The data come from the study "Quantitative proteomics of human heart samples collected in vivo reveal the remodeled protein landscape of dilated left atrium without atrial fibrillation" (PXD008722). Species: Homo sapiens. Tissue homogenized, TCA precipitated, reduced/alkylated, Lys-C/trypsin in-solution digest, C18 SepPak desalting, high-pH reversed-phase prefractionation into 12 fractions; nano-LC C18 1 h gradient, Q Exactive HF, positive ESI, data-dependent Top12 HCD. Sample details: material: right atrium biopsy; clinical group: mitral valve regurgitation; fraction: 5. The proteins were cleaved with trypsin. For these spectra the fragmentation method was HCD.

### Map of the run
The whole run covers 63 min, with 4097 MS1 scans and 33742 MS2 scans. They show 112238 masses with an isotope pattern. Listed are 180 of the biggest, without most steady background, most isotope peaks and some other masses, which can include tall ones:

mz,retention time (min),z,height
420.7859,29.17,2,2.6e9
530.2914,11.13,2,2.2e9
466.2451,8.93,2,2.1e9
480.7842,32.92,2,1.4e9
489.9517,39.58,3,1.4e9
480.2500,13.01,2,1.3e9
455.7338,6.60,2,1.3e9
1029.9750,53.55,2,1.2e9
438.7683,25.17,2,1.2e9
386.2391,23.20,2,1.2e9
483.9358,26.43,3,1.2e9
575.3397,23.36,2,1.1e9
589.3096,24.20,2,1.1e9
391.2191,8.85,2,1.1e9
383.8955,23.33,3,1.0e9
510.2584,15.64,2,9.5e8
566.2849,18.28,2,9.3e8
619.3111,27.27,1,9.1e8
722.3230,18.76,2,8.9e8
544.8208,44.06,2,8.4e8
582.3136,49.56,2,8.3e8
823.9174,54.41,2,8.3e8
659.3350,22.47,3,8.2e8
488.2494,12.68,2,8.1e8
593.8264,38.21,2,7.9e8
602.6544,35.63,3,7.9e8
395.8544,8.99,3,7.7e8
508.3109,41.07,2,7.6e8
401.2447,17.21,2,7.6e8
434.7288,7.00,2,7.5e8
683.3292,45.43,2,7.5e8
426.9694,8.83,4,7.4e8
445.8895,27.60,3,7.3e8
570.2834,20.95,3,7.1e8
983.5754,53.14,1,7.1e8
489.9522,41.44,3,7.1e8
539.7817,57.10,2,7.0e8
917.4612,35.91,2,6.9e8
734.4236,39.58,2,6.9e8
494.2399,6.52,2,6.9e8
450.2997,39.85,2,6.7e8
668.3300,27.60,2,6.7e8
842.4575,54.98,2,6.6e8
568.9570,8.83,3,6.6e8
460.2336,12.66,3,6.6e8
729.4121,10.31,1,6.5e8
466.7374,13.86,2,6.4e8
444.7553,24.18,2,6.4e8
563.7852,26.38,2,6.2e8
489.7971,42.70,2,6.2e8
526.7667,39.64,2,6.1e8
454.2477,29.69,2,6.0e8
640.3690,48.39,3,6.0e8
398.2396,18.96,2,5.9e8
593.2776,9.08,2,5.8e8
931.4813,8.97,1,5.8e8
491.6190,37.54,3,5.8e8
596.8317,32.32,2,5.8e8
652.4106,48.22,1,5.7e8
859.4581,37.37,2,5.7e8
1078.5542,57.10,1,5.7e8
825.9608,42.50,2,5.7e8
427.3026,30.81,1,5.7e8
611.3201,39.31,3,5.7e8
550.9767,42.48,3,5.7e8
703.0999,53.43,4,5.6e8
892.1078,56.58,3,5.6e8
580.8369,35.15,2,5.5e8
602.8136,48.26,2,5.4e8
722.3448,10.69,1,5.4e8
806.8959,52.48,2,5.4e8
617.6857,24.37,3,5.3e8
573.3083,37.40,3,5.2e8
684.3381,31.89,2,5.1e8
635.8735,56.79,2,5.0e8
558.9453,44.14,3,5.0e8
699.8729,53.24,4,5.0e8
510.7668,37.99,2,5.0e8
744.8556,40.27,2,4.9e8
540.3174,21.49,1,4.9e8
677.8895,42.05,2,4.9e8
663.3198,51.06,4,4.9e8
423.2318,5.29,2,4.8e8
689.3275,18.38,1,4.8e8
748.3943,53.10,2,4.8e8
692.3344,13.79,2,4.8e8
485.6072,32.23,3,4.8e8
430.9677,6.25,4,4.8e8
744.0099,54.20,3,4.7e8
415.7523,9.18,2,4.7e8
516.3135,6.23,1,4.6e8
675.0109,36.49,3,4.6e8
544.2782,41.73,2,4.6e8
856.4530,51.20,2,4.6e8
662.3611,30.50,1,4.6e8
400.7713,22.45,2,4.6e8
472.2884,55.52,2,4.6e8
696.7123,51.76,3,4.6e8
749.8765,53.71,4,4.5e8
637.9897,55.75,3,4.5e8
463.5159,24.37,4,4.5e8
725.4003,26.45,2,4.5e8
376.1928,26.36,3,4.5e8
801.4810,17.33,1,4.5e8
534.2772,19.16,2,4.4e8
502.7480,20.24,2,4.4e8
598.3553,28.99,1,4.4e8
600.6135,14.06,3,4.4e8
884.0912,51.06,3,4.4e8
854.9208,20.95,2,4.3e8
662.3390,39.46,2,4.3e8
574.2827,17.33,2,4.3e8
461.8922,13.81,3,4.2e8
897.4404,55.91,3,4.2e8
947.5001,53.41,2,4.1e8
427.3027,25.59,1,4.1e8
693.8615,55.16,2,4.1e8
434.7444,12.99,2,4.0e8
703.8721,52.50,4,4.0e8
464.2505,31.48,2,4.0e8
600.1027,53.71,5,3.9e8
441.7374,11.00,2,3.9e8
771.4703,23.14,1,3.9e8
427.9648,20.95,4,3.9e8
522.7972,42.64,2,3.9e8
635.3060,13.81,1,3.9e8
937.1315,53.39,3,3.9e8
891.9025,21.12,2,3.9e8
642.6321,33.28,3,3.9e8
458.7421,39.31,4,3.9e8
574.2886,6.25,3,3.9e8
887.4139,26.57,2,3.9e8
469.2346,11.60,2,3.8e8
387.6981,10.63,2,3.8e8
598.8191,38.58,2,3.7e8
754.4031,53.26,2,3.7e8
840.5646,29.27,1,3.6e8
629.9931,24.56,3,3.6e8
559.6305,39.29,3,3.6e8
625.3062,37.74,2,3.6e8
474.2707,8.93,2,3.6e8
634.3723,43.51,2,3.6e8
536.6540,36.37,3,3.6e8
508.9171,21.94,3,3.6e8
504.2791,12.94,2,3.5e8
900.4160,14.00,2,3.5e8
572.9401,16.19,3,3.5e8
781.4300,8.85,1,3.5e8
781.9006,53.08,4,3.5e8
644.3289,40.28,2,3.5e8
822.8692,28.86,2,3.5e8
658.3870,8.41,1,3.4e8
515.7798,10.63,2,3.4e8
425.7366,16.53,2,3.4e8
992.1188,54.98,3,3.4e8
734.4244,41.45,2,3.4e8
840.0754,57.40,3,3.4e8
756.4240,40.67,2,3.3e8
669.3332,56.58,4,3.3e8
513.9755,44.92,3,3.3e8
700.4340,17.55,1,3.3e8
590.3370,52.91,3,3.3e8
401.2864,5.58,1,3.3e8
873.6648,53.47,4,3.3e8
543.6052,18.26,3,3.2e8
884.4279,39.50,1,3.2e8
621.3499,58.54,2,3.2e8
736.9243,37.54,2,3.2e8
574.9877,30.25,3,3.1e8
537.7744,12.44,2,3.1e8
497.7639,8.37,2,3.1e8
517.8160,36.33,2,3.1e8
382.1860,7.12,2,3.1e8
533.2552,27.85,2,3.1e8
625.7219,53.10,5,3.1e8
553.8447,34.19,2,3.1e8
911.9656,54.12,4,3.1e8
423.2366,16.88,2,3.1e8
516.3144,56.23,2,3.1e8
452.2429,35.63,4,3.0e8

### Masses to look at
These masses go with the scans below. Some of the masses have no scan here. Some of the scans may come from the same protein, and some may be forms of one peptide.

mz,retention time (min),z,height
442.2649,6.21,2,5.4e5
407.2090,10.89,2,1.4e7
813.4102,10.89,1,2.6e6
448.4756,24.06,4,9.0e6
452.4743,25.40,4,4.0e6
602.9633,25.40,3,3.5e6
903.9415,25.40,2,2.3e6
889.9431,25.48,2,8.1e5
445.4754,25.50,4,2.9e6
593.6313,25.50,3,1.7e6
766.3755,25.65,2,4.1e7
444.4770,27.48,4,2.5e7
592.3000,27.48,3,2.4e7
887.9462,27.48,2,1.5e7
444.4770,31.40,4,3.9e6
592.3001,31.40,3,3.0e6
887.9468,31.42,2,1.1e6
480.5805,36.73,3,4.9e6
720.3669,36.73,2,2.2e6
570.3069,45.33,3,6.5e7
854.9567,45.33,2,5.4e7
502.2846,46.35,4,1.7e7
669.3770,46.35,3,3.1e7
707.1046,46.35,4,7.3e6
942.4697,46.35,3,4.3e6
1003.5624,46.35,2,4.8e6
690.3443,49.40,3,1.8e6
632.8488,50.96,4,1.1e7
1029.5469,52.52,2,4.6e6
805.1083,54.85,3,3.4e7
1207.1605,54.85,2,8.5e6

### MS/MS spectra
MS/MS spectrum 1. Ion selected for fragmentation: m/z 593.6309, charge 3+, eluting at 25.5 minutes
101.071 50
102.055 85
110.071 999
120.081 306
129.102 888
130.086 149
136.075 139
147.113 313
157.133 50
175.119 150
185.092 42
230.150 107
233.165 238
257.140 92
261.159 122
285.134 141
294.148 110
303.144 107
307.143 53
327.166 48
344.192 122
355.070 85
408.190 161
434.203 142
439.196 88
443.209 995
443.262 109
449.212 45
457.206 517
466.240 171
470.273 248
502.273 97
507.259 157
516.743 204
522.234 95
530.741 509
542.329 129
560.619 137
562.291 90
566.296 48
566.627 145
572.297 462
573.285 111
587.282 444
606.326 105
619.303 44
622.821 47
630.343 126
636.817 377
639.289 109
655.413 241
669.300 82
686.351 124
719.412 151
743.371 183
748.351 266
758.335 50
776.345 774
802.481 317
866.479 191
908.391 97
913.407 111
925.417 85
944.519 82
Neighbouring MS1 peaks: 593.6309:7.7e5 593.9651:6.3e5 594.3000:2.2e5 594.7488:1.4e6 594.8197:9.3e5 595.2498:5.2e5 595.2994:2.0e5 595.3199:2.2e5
Top candidate: YREW[Trp->Kynurenin]HHFLVVNM[Oxidation]K
Match probability: 90%
Protein: Phosphatidylethanolamine-binding protein 1 (PEBP1, P30086)
Explained peaks: 147.113 y1, 294.148 y2, 408.190 y3, 507.259 y4, 606.326 y5, 719.412 y6, 866.479 y7, 502.273 y8++, 449.212 b3, 639.289 b4, 776.345 b5, 913.407 b6, 457.206 b6++, 530.741 b7++, 587.282 b8++, 636.817 b9++, 686.351 b10++, 743.371 b11++, 129.102 y1-H2O, 130.086 y1-NH3, 230.150 y2-CH4SO, 344.192 y3-CH4SO, 443.262 y4-CH4SO, 542.329 y5-CH4SO, 655.413 y6-CH4SO, 802.481 y7-CH4SO, 470.273 y8-CH4SO++, 562.291 y9-NH3++, 303.144 b2-NH3, 758.335 b5-H2O, 748.351 a5, 572.297 p-CH4SO+++, 233.165 int FL-CO, 257.140 int HF-CO, 261.159 int FL, 285.134 int HF, 102.055 imm E, 110.071 imm H, 120.081 imm F, 136.075 imm Y

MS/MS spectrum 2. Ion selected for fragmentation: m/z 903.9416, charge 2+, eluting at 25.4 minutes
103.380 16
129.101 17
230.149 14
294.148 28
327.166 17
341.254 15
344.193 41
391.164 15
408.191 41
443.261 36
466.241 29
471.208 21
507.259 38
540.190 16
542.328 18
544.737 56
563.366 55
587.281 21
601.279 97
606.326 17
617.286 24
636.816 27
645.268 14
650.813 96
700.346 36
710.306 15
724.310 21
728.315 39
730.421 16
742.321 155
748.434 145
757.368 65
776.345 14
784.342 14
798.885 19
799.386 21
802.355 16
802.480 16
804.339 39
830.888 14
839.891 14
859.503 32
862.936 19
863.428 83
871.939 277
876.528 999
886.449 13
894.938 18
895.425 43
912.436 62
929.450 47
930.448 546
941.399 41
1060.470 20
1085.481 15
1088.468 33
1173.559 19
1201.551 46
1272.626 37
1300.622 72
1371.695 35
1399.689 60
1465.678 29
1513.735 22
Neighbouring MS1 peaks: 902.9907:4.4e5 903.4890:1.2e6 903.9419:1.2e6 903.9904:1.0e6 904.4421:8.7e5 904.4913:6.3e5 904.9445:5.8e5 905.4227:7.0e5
Compared with scan 1, the neutral mass is about 28.00 Da heavier. Recurring here: that scan's y2, y3, y4 and y5. Shifted by that mass, divided by the ion's charge: scan 1's b5 to 804.339, b6 to 941.399, b6++ to 471.208, b7++ to 544.737, b8++ to 601.279.
Top candidate: YREW[Dioxidation]HHFLVVNM[Oxidation]K
Match probability: 80%
Protein: Phosphatidylethanolamine-binding protein 1 (PEBP1, P30086), if the peptide is right
Explained peaks: 294.148 y2, 408.191 y3, 507.259 y4, 606.326 y5, 804.339 b5, 941.399 b6, 471.208 b6++, 1088.468 b7, 544.737 b7++, 1201.551 b8, 601.279 b8++, 1300.622 b9, 650.813 b9++, 1399.689 b10, 700.346 b10++, 1513.735 b11, 757.368 b11++, 830.888 b12++, 129.101 y1-H2O, 230.149 y2-CH4SO, 344.193 y3-CH4SO, 391.164 y3-NH3, 443.261 y4-CH4SO, 542.328 y5-CH4SO, 802.480 y7-CH4SO, 776.345 a5, 1060.470 a7, 1173.559 a8, 1272.626 a9, 1371.695 a10, 871.939 p-CH4SO++, 894.938 p-H2O++, 895.425 p-NH3++

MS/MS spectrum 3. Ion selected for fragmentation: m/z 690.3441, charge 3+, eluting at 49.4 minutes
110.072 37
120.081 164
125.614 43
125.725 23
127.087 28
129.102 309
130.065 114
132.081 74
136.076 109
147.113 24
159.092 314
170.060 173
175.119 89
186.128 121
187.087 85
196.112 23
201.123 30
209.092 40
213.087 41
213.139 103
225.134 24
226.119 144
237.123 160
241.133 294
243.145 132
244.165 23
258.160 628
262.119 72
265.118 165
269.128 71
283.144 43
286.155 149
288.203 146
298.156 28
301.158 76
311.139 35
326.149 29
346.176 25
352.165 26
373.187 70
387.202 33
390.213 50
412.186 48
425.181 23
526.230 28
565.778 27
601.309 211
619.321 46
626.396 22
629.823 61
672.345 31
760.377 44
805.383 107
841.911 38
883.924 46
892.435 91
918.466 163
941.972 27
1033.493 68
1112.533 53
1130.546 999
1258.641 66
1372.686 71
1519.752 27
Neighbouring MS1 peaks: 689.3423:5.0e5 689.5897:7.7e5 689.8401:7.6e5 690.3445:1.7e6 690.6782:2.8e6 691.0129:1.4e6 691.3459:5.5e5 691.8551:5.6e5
Top candidate: WVTYFNKPDIDAW[Oxidation]ELR
Match probability: 75%
Protein: Cytochrome c oxidase subunit 5A, mitochondrial (COX5A, P20674), if the peptide is right
Explained peaks: 175.119 y1, 288.203 y2, 619.321 y4, 805.383 y6, 918.466 y7, 1033.493 y8, 1130.546 y9, 565.778 y9++, 1258.641 y10, 629.823 y10++, 1372.686 y11, 1519.752 y12, 760.377 y12++, 841.911 y13++, 892.435 y14++, 941.972 y15++, 286.155 b2, 387.202 b3, 601.309 y4-H2O, 301.158 y4-H2O++, 672.345 y5-H2O, 1112.533 y9-H2O, 883.924 y14-NH3++, 258.160 a2, 201.123 int VT, 213.087 int PD, 237.123 int TY-CO, 243.145 int NK, 262.119 int FN, 265.118 int TY, 283.144 int YF-CO, 311.139 int YF, 390.213 int FNK, 412.186 int TYF, 425.181 int YFN, 526.230 int TYFN, 120.081 imm F, 136.076 imm Y, 159.092 imm W

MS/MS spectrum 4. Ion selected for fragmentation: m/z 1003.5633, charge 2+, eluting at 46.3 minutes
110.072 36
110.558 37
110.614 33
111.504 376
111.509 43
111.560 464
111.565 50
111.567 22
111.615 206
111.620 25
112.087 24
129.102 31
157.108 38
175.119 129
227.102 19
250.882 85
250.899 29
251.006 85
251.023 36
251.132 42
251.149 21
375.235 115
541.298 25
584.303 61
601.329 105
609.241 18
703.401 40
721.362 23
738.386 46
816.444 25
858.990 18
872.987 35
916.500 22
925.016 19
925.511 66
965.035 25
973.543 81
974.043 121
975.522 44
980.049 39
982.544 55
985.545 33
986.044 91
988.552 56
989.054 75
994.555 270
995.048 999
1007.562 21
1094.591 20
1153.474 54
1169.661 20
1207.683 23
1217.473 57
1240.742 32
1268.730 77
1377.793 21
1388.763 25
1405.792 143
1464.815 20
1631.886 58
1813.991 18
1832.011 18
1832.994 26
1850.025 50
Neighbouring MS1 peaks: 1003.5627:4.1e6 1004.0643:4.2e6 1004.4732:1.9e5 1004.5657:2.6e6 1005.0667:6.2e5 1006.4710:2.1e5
Top candidate: RAGLGSGLSLSGLVHPELSR
Match probability: 99%
Protein: Very long-chain specific acyl-CoA dehydrogenase, mitochondrial (ACADVL, P49748)
Explained peaks: 175.119 y1, 375.235 y3, 601.329 y5, 738.386 y6, 1007.562 y9, 1094.591 y10, 1207.683 y11, 1464.815 y14, 1850.025 y19, 925.511 y19++, 1169.661 b13, 1268.730 b14, 1405.792 b15, 703.401 b15++, 1631.886 b17, 816.444 b17++, 872.987 b18++, 1832.011 b19, 916.500 b19++, 157.108 y1-H2O, 584.303 y5-NH3, 721.362 y6-NH3, 1832.994 y19-NH3, 1388.763 b15-NH3, 1813.991 b19-H2O, 1240.742 a14, 1377.793 a15, 994.555 p-H2O++, 995.048 p-NH3++, 227.102 int PE, 110.072 imm H, 112.087 imm R-NH3

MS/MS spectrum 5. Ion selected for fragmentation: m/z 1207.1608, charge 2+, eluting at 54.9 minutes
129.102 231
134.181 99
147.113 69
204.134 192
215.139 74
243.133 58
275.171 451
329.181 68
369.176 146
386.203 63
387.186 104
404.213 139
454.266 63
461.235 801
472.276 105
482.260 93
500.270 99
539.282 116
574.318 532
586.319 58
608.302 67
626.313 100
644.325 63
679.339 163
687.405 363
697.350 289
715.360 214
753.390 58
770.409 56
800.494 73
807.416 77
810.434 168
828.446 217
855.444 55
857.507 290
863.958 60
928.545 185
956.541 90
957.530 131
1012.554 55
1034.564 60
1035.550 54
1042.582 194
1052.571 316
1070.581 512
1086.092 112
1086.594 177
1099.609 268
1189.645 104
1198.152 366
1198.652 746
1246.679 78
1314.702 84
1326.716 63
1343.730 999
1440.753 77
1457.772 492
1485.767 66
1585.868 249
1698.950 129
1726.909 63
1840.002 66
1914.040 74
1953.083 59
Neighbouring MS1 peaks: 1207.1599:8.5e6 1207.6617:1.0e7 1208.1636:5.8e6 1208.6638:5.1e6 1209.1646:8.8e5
Top candidate: ELSGLGSALKNPFGNAGLLLGEAGK
Match probability: 99%
Protein: Very long-chain specific acyl-CoA dehydrogenase, mitochondrial (ACADVL, P49748)
Explained peaks: 147.113 y1, 204.134 y2, 275.171 y3, 404.213 y4, 461.235 y5, 574.318 y6, 687.405 y7, 857.507 y9, 928.545 y10, 1042.582 y11, 1099.609 y12, 1246.679 y13, 1343.730 y14, 1457.772 y15, 1585.868 y16, 1698.950 y17, 1914.040 y20, 957.530 y20++, 1086.092 y23++, 243.133 b2, 387.186 b4, 500.270 b5, 644.325 b7, 715.360 b8, 828.446 b9, 956.541 b10, 1070.581 b11, 1314.702 b13, 1485.767 b15, 807.416 b17++, 1726.909 b18, 863.958 b18++, 1840.002 b19, 1953.083 b20, 129.102 y1-H2O, 386.203 y4-H2O, 1440.753 y15-NH3, 369.176 b4-H2O, 482.260 b5-H2O, 539.282 b6-H2O, 626.313 b7-H2O, 697.350 b8-H2O, 810.434 b9-H2O, 1052.571 b11-H2O, 855.444 b18-NH3++, 215.139 a2, 472.276 a5, 1198.152 p-H2O++, 1198.652 p-NH3++, 329.181 int LGSA, 1086.594 y23++ 13C

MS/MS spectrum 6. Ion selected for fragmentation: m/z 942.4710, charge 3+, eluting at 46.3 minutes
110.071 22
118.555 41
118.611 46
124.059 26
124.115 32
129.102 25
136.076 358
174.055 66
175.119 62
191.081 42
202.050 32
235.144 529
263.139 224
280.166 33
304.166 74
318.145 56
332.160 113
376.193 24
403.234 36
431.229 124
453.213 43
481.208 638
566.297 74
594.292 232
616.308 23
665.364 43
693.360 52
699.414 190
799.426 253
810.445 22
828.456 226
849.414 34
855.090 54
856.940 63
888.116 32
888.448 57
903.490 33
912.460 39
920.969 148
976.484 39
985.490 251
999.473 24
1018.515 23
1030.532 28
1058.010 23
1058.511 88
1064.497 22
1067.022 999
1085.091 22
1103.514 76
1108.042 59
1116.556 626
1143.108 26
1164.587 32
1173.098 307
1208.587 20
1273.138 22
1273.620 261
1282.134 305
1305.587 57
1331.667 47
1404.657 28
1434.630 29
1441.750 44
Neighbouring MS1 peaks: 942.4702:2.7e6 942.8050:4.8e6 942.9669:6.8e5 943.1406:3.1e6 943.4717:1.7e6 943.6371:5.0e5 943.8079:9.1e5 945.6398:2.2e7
Top candidate: YVW[Dioxidation]LVYEQDRPLKC[Carbamidomethyl]DEPILSNR
Match probability: 90%
Protein: Phosphatidylethanolamine-binding protein 1 (PEBP1, P30086)
Explained peaks: 175.119 y1, 376.193 y3, 699.414 y6, 828.456 y7, 1103.514 y9, 616.308 y10++, 1441.750 y12, 799.426 y13++, 856.940 y14++, 920.969 y15++, 985.490 y16++, 1067.022 y17++, 1116.556 y18++, 1173.098 y19++, 1282.134 y20++, 855.090 y20+++, 1331.667 y21++, 888.116 y21+++, 263.139 b2, 481.208 b3, 594.292 b4, 693.360 b5, 999.473 b15++, 810.445 y7-H2O, 912.460 y15-NH3++, 976.484 y16-H2O++, 1058.010 y17-H2O++, 1058.511 y17-NH3++, 1108.042 y18-NH3++, 1164.587 y19-NH3++, 1273.138 y20-H2O++, 1273.620 y20-NH3++, 235.144 a2, 453.213 a3, 566.297 a4, 665.364 a5, 304.166 int W[Dioxidation]L-CO, 318.145 int VW[Dioxidation], 332.160 int W[Dioxidation]L, 431.229 int VW[Dioxidation]L, 136.076 imm Y, 888.448 y21+++ 13C

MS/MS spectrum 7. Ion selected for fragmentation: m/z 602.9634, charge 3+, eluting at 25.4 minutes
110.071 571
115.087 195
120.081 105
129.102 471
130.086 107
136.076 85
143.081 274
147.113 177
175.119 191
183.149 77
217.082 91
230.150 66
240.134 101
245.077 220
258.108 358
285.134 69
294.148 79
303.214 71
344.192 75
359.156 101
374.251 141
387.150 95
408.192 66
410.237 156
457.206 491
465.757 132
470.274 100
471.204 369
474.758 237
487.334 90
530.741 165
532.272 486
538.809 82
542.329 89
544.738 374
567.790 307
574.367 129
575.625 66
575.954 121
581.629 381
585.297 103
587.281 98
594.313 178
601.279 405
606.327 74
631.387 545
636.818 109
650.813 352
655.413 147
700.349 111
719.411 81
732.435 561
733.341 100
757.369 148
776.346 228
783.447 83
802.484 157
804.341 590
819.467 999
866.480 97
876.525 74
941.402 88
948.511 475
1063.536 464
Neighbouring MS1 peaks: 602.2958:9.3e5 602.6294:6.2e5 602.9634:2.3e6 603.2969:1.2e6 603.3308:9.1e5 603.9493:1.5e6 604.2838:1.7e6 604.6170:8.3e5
Against scan 1, this peptide measures about 28.00 Da heavier. Recurring here: that scan's y1, y2, y3, y5, y6 and y7. Shifted by that mass, divided by the ion's charge: scan 1's b5 to 804.341, b6 to 941.402, b6++ to 471.204, b7++ to 544.738, b8++ to 601.279.
Top candidate: YREW[Dioxidation]HHFLVVNM[Oxidation]K
Match probability: 85%
Protein: Phosphatidylethanolamine-binding protein 1 (PEBP1, P30086)
Explained peaks: 147.113 y1, 294.148 y2, 408.192 y3, 606.327 y5, 719.411 y6, 866.480 y7, 804.341 b5, 941.402 b6, 471.204 b6++, 544.738 b7++, 601.279 b8++, 650.813 b9++, 700.349 b10++, 757.369 b11++, 129.102 y1-H2O, 130.086 y1-NH3, 230.150 y2-CH4SO, 344.192 y3-CH4SO, 542.329 y5-CH4SO, 655.413 y6-CH4SO, 802.484 y7-CH4SO, 776.346 a5, 581.629 p-CH4SO+++, 110.071 imm H, 120.081 imm F, 136.076 imm Y

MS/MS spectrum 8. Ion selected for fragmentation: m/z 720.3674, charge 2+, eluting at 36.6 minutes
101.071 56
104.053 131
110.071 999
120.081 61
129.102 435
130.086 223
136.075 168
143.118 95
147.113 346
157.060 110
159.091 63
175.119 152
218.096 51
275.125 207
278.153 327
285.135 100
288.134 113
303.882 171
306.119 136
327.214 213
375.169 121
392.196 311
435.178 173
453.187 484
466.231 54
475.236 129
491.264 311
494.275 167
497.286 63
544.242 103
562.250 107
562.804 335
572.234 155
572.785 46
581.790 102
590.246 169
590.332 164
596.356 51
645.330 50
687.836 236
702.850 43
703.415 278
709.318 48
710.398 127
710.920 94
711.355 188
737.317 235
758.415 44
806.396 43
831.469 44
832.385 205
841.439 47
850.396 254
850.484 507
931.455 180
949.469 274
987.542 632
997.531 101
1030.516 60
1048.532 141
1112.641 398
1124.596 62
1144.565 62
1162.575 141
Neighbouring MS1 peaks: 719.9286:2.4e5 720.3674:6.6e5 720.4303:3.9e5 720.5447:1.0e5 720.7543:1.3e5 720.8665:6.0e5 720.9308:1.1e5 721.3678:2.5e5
Top candidate: EWHHFLVVNMK
Match probability: 99%
Protein: Phosphatidylethanolamine-binding protein 1 (PEBP1, P30086)
Explained peaks: 147.113 y1, 278.153 y2, 392.196 y3, 491.264 y4, 590.332 y5, 703.415 y6, 850.484 y7, 987.542 y8, 494.275 y8++, 1124.596 y9, 562.804 y9++, 453.187 b3, 590.246 b4, 737.317 b5, 850.396 b6, 949.469 b7, 475.236 b7++, 1048.532 b8, 1162.575 b9, 581.790 b9++, 129.102 y1-H2O, 130.086 y1-NH3, 375.169 y3-NH3, 435.178 b3-H2O, 572.234 b4-H2O, 832.385 b6-H2O, 931.455 b7-H2O, 466.231 b7-H2O++, 1030.516 b8-H2O, 1144.565 b9-H2O, 572.785 b9-H2O++, 288.134 a2, 562.250 a4, 709.318 a5, 711.355 p-H2O++, 275.125 int HH, 285.135 int HF, 497.286 int HFLV, 104.053 imm M, 110.071 imm H, 120.081 imm F, 159.091 imm W

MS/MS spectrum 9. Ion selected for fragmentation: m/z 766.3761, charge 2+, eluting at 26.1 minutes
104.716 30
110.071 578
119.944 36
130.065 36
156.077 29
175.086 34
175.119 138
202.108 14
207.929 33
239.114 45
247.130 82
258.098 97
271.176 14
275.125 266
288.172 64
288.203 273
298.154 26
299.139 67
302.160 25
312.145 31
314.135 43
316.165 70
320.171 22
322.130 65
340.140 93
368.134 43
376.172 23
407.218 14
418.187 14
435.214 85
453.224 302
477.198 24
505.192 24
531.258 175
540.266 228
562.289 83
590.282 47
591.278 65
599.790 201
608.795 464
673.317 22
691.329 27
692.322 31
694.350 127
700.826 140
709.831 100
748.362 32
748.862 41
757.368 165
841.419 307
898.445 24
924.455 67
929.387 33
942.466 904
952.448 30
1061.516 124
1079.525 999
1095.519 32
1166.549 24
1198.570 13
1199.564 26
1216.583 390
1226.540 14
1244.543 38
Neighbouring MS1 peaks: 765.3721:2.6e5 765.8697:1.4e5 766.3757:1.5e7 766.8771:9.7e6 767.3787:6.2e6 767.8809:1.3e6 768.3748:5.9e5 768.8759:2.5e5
Top candidate: not identified

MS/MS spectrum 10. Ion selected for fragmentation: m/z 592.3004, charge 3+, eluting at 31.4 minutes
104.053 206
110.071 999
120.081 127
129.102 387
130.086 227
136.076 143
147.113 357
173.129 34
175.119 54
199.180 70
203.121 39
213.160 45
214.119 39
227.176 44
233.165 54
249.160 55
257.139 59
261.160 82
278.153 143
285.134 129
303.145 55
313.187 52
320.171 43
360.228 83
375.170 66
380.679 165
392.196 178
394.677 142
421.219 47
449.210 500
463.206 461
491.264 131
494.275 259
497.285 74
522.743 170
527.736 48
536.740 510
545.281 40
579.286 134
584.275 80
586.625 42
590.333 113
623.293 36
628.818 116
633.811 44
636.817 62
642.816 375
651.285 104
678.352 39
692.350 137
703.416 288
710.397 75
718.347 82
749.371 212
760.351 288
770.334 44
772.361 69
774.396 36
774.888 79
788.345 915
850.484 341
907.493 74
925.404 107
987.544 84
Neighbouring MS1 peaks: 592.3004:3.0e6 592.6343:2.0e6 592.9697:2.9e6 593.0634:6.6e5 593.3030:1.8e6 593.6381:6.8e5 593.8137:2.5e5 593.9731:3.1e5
Compared with scan 8, the neutral mass is about 335.16 Da heavier. The peaks in common include scan 8's y2, y3, y4, y5, y6, y7, y8 and y8++. Moved by the same mass, divided by the ion's charge: scan 8's b3 to 788.345 (b5 here), b4 to 925.404 (b6 here), b7++ to 642.816 (b9++ here), b9++ to 749.371 (b11++ here).
Top candidate: YREW[Oxidation]HHFLVVNMK
Match probability: 90%
Protein: Phosphatidylethanolamine-binding protein 1 (PEBP1, P30086)
Explained peaks: 147.113 y1, 278.153 y2, 392.196 y3, 491.264 y4, 590.333 y5, 703.416 y6, 850.484 y7, 987.544 y8, 494.275 y8++, 320.171 b2, 449.210 b3, 651.285 b4, 788.345 b5, 394.677 b5++, 925.404 b6, 463.206 b6++, 536.740 b7++, 642.816 b9++, 692.350 b10++, 749.371 b11++, 129.102 y1-H2O, 130.086 y1-NH3, 375.170 y3-NH3, 303.145 b2-NH3, 770.334 b5-H2O, 527.736 b7-H2O++, 584.275 b8-H2O++, 633.811 b9-H2O++, 421.219 a3, 623.293 a4, 760.351 a5, 586.625 p-NH3+++, 213.160 int LV, 214.119 int VN, 233.165 int FL-CO, 257.139 int HF-CO, 261.160 int FL, 285.134 int HF, 313.187 int VVN, 360.228 int FLV, 497.285 int HFLV, 104.053 imm M, 110.071 imm H, 120.081 imm F, 136.076 imm Y

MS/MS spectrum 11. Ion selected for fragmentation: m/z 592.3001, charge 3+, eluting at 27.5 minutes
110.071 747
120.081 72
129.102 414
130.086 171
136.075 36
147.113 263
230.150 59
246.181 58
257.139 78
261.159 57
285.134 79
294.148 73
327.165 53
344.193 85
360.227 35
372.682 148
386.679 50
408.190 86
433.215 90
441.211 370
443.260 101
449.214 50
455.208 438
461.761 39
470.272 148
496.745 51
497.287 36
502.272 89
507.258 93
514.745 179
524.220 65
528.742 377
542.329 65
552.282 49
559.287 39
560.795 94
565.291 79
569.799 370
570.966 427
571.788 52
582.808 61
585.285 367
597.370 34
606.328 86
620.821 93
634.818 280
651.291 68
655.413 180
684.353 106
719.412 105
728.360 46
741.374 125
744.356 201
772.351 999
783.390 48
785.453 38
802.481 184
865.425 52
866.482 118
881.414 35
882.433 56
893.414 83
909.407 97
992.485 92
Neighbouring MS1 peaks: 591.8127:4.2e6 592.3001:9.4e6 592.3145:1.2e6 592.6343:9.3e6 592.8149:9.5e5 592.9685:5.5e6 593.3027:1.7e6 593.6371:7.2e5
Against scan 1, this peptide measures about 3.99 Da lighter. Recurring here: scan 1's y1, y2, y3, y4, y5, y6, y7 and y8++. Moved by the same mass, divided by the ion's charge: scan 1's b5 to 772.351, b6 to 909.407, b6++ to 455.208, b7++ to 528.742, b8++ to 585.285.
Top candidate: YREWHHFLVVNM[Oxidation]K
Match probability: 99%
Protein: Phosphatidylethanolamine-binding protein 1 (PEBP1, P30086)
Explained peaks: 147.113 y1, 294.148 y2, 408.190 y3, 507.258 y4, 606.328 y5, 719.412 y6, 866.482 y7, 502.272 y8++, 728.360 y11++, 449.214 b3, 772.351 b5, 386.679 b5++, 909.407 b6, 455.208 b6++, 528.742 b7++, 585.285 b8++, 634.818 b9++, 684.353 b10++, 741.374 b11++, 129.102 y1-H2O, 130.086 y1-NH3, 230.150 y2-CH4SO, 344.193 y3-CH4SO, 443.260 y4-CH4SO, 542.329 y5-CH4SO, 655.413 y6-CH4SO, 802.481 y7-CH4SO, 470.272 y8-CH4SO++, 744.356 a5, 881.414 a6, 570.966 p-CH4SO+++, 257.139 int HF-CO, 261.159 int FL, 285.134 int HF, 360.227 int FLV, 497.287 int HFLV, 110.071 imm H, 120.081 imm F, 136.075 imm Y

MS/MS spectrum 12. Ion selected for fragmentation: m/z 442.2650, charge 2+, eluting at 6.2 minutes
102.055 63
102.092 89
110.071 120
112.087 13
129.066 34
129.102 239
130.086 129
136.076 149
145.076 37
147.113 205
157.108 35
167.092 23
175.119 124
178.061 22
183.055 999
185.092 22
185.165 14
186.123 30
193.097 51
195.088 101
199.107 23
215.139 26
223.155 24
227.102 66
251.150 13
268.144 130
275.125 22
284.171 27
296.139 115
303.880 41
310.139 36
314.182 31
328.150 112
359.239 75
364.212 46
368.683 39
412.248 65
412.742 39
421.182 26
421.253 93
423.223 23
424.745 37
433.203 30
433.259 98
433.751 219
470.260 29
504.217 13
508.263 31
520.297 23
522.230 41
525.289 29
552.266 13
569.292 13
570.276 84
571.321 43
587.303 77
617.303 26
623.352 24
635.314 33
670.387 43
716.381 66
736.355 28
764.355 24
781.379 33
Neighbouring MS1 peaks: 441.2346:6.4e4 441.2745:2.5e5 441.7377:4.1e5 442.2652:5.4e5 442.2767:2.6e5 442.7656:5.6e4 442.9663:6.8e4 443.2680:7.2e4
Top candidate: RRPDALR
Match probability: 25%
Runners-up: RRPDAIR 25%
Mass alone cannot separate the I and L versions.
Protein: Epidermal growth factor receptor kinase substrate 8 (EPS8, Q12929) (or a close relative), if the peptide is right
Explained peaks, taking the likeliest candidate: 175.119 y1, 359.239 y3, 571.321 y5, 364.212 y6++, 525.289 b4, 157.108 y1-H2O, 508.263 b4-NH3, 433.259 p-H2O++, 433.751 p-NH3++, 112.087 imm R-NH3

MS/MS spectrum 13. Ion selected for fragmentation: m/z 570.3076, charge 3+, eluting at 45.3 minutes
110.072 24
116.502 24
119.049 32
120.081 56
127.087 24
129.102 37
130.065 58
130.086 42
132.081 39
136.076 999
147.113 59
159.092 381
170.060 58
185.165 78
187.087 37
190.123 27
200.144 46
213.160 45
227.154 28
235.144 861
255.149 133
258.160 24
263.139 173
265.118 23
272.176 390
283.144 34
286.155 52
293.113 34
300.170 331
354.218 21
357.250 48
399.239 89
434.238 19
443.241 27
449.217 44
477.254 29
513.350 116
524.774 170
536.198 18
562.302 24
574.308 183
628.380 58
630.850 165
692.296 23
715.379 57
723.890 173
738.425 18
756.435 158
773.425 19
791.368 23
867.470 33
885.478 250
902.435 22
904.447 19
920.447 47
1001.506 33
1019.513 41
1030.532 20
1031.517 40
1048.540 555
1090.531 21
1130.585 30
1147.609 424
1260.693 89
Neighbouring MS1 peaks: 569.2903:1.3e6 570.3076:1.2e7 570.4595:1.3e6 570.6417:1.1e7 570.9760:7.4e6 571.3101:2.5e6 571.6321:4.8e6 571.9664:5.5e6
Compared with scan 6, this peptide measures about 1116.49 Da lighter. The peaks in common include that scan's b2. Moved by the same mass, divided by the ion's charge: scan 6's y20++ to 723.890 (y11++ here), y21++ to 773.425 (y12++ here).
Top candidate: YVWLVYEQDRPLK
Match probability: 99%
Protein: Phosphatidylethanolamine-binding protein 1 (PEBP1, P30086)
Explained peaks: 147.113 y1, 357.250 y3, 513.350 y4, 628.380 y5, 756.435 y6, 885.478 y7, 443.241 y7++, 1048.540 y8, 524.774 y8++, 1147.609 y9, 574.308 y9++, 1260.693 y10, 630.850 y10++, 723.890 y11++, 773.425 y12++, 263.139 b2, 449.217 b3, 562.302 b4, 129.102 y1-H2O, 130.086 y1-NH3, 738.425 y6-H2O, 867.470 y7-H2O, 434.238 y7-H2O++, 1030.532 y8-H2O, 1031.517 y8-NH3, 1130.585 y9-NH3, 715.379 y11-NH3++, 235.144 a2, 185.165 int LV-CO, 213.160 int LV, 258.160 int VW-CO, 265.118 int YE-CO, 272.176 int WL-CO, 286.155 int VW, 293.113 int YE, 300.170 int WL, 399.239 int VWL, 536.198 int YEQD, 136.076 imm Y, 159.092 imm W

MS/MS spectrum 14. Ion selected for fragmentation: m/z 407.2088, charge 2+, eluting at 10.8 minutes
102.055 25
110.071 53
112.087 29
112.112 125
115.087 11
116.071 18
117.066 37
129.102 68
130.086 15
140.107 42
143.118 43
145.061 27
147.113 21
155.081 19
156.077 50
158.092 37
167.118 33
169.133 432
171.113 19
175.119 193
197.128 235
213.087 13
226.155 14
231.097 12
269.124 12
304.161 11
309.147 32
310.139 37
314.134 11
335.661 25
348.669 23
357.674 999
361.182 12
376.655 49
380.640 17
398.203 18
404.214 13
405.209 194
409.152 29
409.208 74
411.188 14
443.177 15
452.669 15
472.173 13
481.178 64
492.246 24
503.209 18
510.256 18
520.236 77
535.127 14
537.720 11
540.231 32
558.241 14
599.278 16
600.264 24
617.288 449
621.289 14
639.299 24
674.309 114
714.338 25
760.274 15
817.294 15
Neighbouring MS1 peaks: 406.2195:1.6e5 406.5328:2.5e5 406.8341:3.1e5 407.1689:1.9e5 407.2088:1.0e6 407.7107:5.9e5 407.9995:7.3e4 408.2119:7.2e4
Top candidate: VPPESER
Match probability: 99%
Protein: Coiled-coil domain-containing protein 190 (CCDC190, Q86UF4)
Explained peaks: 175.119 y1, 304.161 y2, 520.236 y4, 617.288 y5, 309.147 y5++, 714.338 y6, 357.674 y6++, 197.128 b2, 510.256 b5, 639.299 b6, 158.092 y1-NH3, 503.209 y4-NH3, 599.278 y5-H2O, 600.264 y5-NH3, 348.669 y6-H2O++, 405.209 b4-H2O, 492.246 b5-H2O, 621.289 b6-H2O, 169.133 a2, 398.203 p-H2O++, 314.134 int PES, 411.188 int PPES, 443.177 int PESE, 540.231 int PPESE, 102.055 imm E, 112.087 imm R-NH3

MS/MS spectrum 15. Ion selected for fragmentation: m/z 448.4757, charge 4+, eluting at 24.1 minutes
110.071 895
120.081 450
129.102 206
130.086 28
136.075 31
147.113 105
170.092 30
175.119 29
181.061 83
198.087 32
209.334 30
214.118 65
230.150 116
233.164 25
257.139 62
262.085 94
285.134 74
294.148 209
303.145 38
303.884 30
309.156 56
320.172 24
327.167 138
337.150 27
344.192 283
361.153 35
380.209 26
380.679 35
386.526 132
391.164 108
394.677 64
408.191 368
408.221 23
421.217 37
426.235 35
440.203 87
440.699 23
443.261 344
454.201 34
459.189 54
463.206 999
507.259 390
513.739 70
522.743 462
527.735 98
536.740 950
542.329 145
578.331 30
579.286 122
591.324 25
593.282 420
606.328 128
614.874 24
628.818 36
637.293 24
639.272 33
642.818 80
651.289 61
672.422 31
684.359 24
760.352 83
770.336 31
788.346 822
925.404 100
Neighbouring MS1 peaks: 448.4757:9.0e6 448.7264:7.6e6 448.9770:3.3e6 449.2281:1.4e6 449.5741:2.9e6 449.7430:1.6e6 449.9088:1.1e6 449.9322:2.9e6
Relative to scan 10, the neutral mass is about 15.99 Da heavier. The peaks in common include scan 10's b4, b5, b5++, b6, b6++, b7++, b9++ and y1. Moved by the same mass: scan 10's y2 to 294.148, y3 to 408.191, y4 to 507.259, y5 to 606.328.
Top candidate: YREW[Oxidation]HHFLVVNM[Oxidation]K
Match probability: 70%
Protein: Phosphatidylethanolamine-binding protein 1 (PEBP1, P30086), if the peptide is right
Explained peaks: 147.113 y1, 294.148 y2, 408.191 y3, 507.259 y4, 606.328 y5, 320.172 b2, 651.289 b4, 788.346 b5, 394.677 b5++, 925.404 b6, 463.206 b6++, 536.740 b7++, 593.282 b8++, 642.818 b9++, 129.102 y1-H2O, 130.086 y1-NH3, 230.150 y2-CH4SO, 344.192 y3-CH4SO, 391.164 y3-NH3, 443.261 y4-CH4SO, 542.329 y5-CH4SO, 303.145 b2-NH3, 770.336 b5-H2O, 454.201 b6-H2O++, 527.735 b7-H2O++, 421.217 a3, 760.352 a5, 214.118 int VN, 257.139 int HF-CO, 262.085 int NM[Oxidation], 285.134 int HF, 361.153 int VNM[Oxidation], 110.071 imm H, 120.081 imm F, 136.075 imm Y

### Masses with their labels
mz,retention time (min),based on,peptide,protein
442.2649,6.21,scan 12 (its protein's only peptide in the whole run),RRPDALR (only a guess),"EPS8 (or a close relative), if the peptide is right (rests on one peptide)"
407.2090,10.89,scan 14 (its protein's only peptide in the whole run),VPPESER,CCDC190 (rests on one peptide)
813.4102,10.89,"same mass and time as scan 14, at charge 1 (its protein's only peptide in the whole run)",VPPESER,CCDC190 (rests on one peptide)
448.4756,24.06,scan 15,YREW[Oxidation]HHFLVVNM[Oxidation]K (uncertain),"PEBP1, if the peptide is right"
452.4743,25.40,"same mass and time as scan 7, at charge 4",YREW[Dioxidation]HHFLVVNM[Oxidation]K,PEBP1
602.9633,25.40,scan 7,YREW[Dioxidation]HHFLVVNM[Oxidation]K,PEBP1
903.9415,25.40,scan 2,YREW[Dioxidation]HHFLVVNM[Oxidation]K (uncertain),"PEBP1, if the peptide is right"
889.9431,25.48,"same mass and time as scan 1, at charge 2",YREW[Trp->Kynurenin]HHFLVVNM[Oxidation]K,PEBP1
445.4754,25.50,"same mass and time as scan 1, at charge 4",YREW[Trp->Kynurenin]HHFLVVNM[Oxidation]K,PEBP1
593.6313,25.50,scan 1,YREW[Trp->Kynurenin]HHFLVVNM[Oxidation]K,PEBP1
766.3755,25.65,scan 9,unassigned,-
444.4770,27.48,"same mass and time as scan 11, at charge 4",YREWHHFLVVNM[Oxidation]K,PEBP1
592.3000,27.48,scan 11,YREWHHFLVVNM[Oxidation]K,PEBP1
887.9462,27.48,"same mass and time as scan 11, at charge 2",YREWHHFLVVNM[Oxidation]K,PEBP1
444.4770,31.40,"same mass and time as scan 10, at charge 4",YREW[Oxidation]HHFLVVNMK,PEBP1
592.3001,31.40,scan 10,YREW[Oxidation]HHFLVVNMK,PEBP1
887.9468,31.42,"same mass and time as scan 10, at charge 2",YREW[Oxidation]HHFLVVNMK,PEBP1
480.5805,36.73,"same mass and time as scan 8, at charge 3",EWHHFLVVNMK,PEBP1
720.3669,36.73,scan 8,EWHHFLVVNMK,PEBP1
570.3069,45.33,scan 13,YVWLVYEQDRPLK,PEBP1
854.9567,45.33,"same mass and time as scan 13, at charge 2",YVWLVYEQDRPLK,PEBP1
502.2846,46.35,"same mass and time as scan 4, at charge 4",RAGLGSGLSLSGLVHPELSR,ACADVL
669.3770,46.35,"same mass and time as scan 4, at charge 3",RAGLGSGLSLSGLVHPELSR,ACADVL
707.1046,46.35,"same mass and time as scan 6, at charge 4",YVW[Dioxidation]LVYEQDRPLKC[Carbamidomethyl]DEPILSNR,PEBP1
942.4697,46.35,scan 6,YVW[Dioxidation]LVYEQDRPLKC[Carbamidomethyl]DEPILSNR,PEBP1
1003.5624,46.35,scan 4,RAGLGSGLSLSGLVHPELSR,ACADVL
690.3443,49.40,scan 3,WVTYFNKPDIDAW[Oxidation]ELR (uncertain),"COX5A, if the peptide is right"
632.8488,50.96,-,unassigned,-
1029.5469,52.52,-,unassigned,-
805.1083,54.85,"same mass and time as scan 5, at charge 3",ELSGLGSALKNPFGNAGLLLGEAGK,ACADVL
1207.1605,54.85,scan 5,ELSGLGSALKNPFGNAGLLLGEAGK,ACADVL

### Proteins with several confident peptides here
- Scans 1, 6, 7, 8, 10, 11 and 13: 4 peptides of Phosphatidylethanolamine-binding protein 1 (PEBP1, P30086). These scans cover residues 81-93 and 120-141 of its 187 residues. Scans 2 and 15 may belong here too.
- Scans 4 and 5: 2 peptides of Very long-chain specific acyl-CoA dehydrogenase, mitochondrial (ACADVL, P49748). These scans cover residues 483-507 and 512-531 of its 655 residues.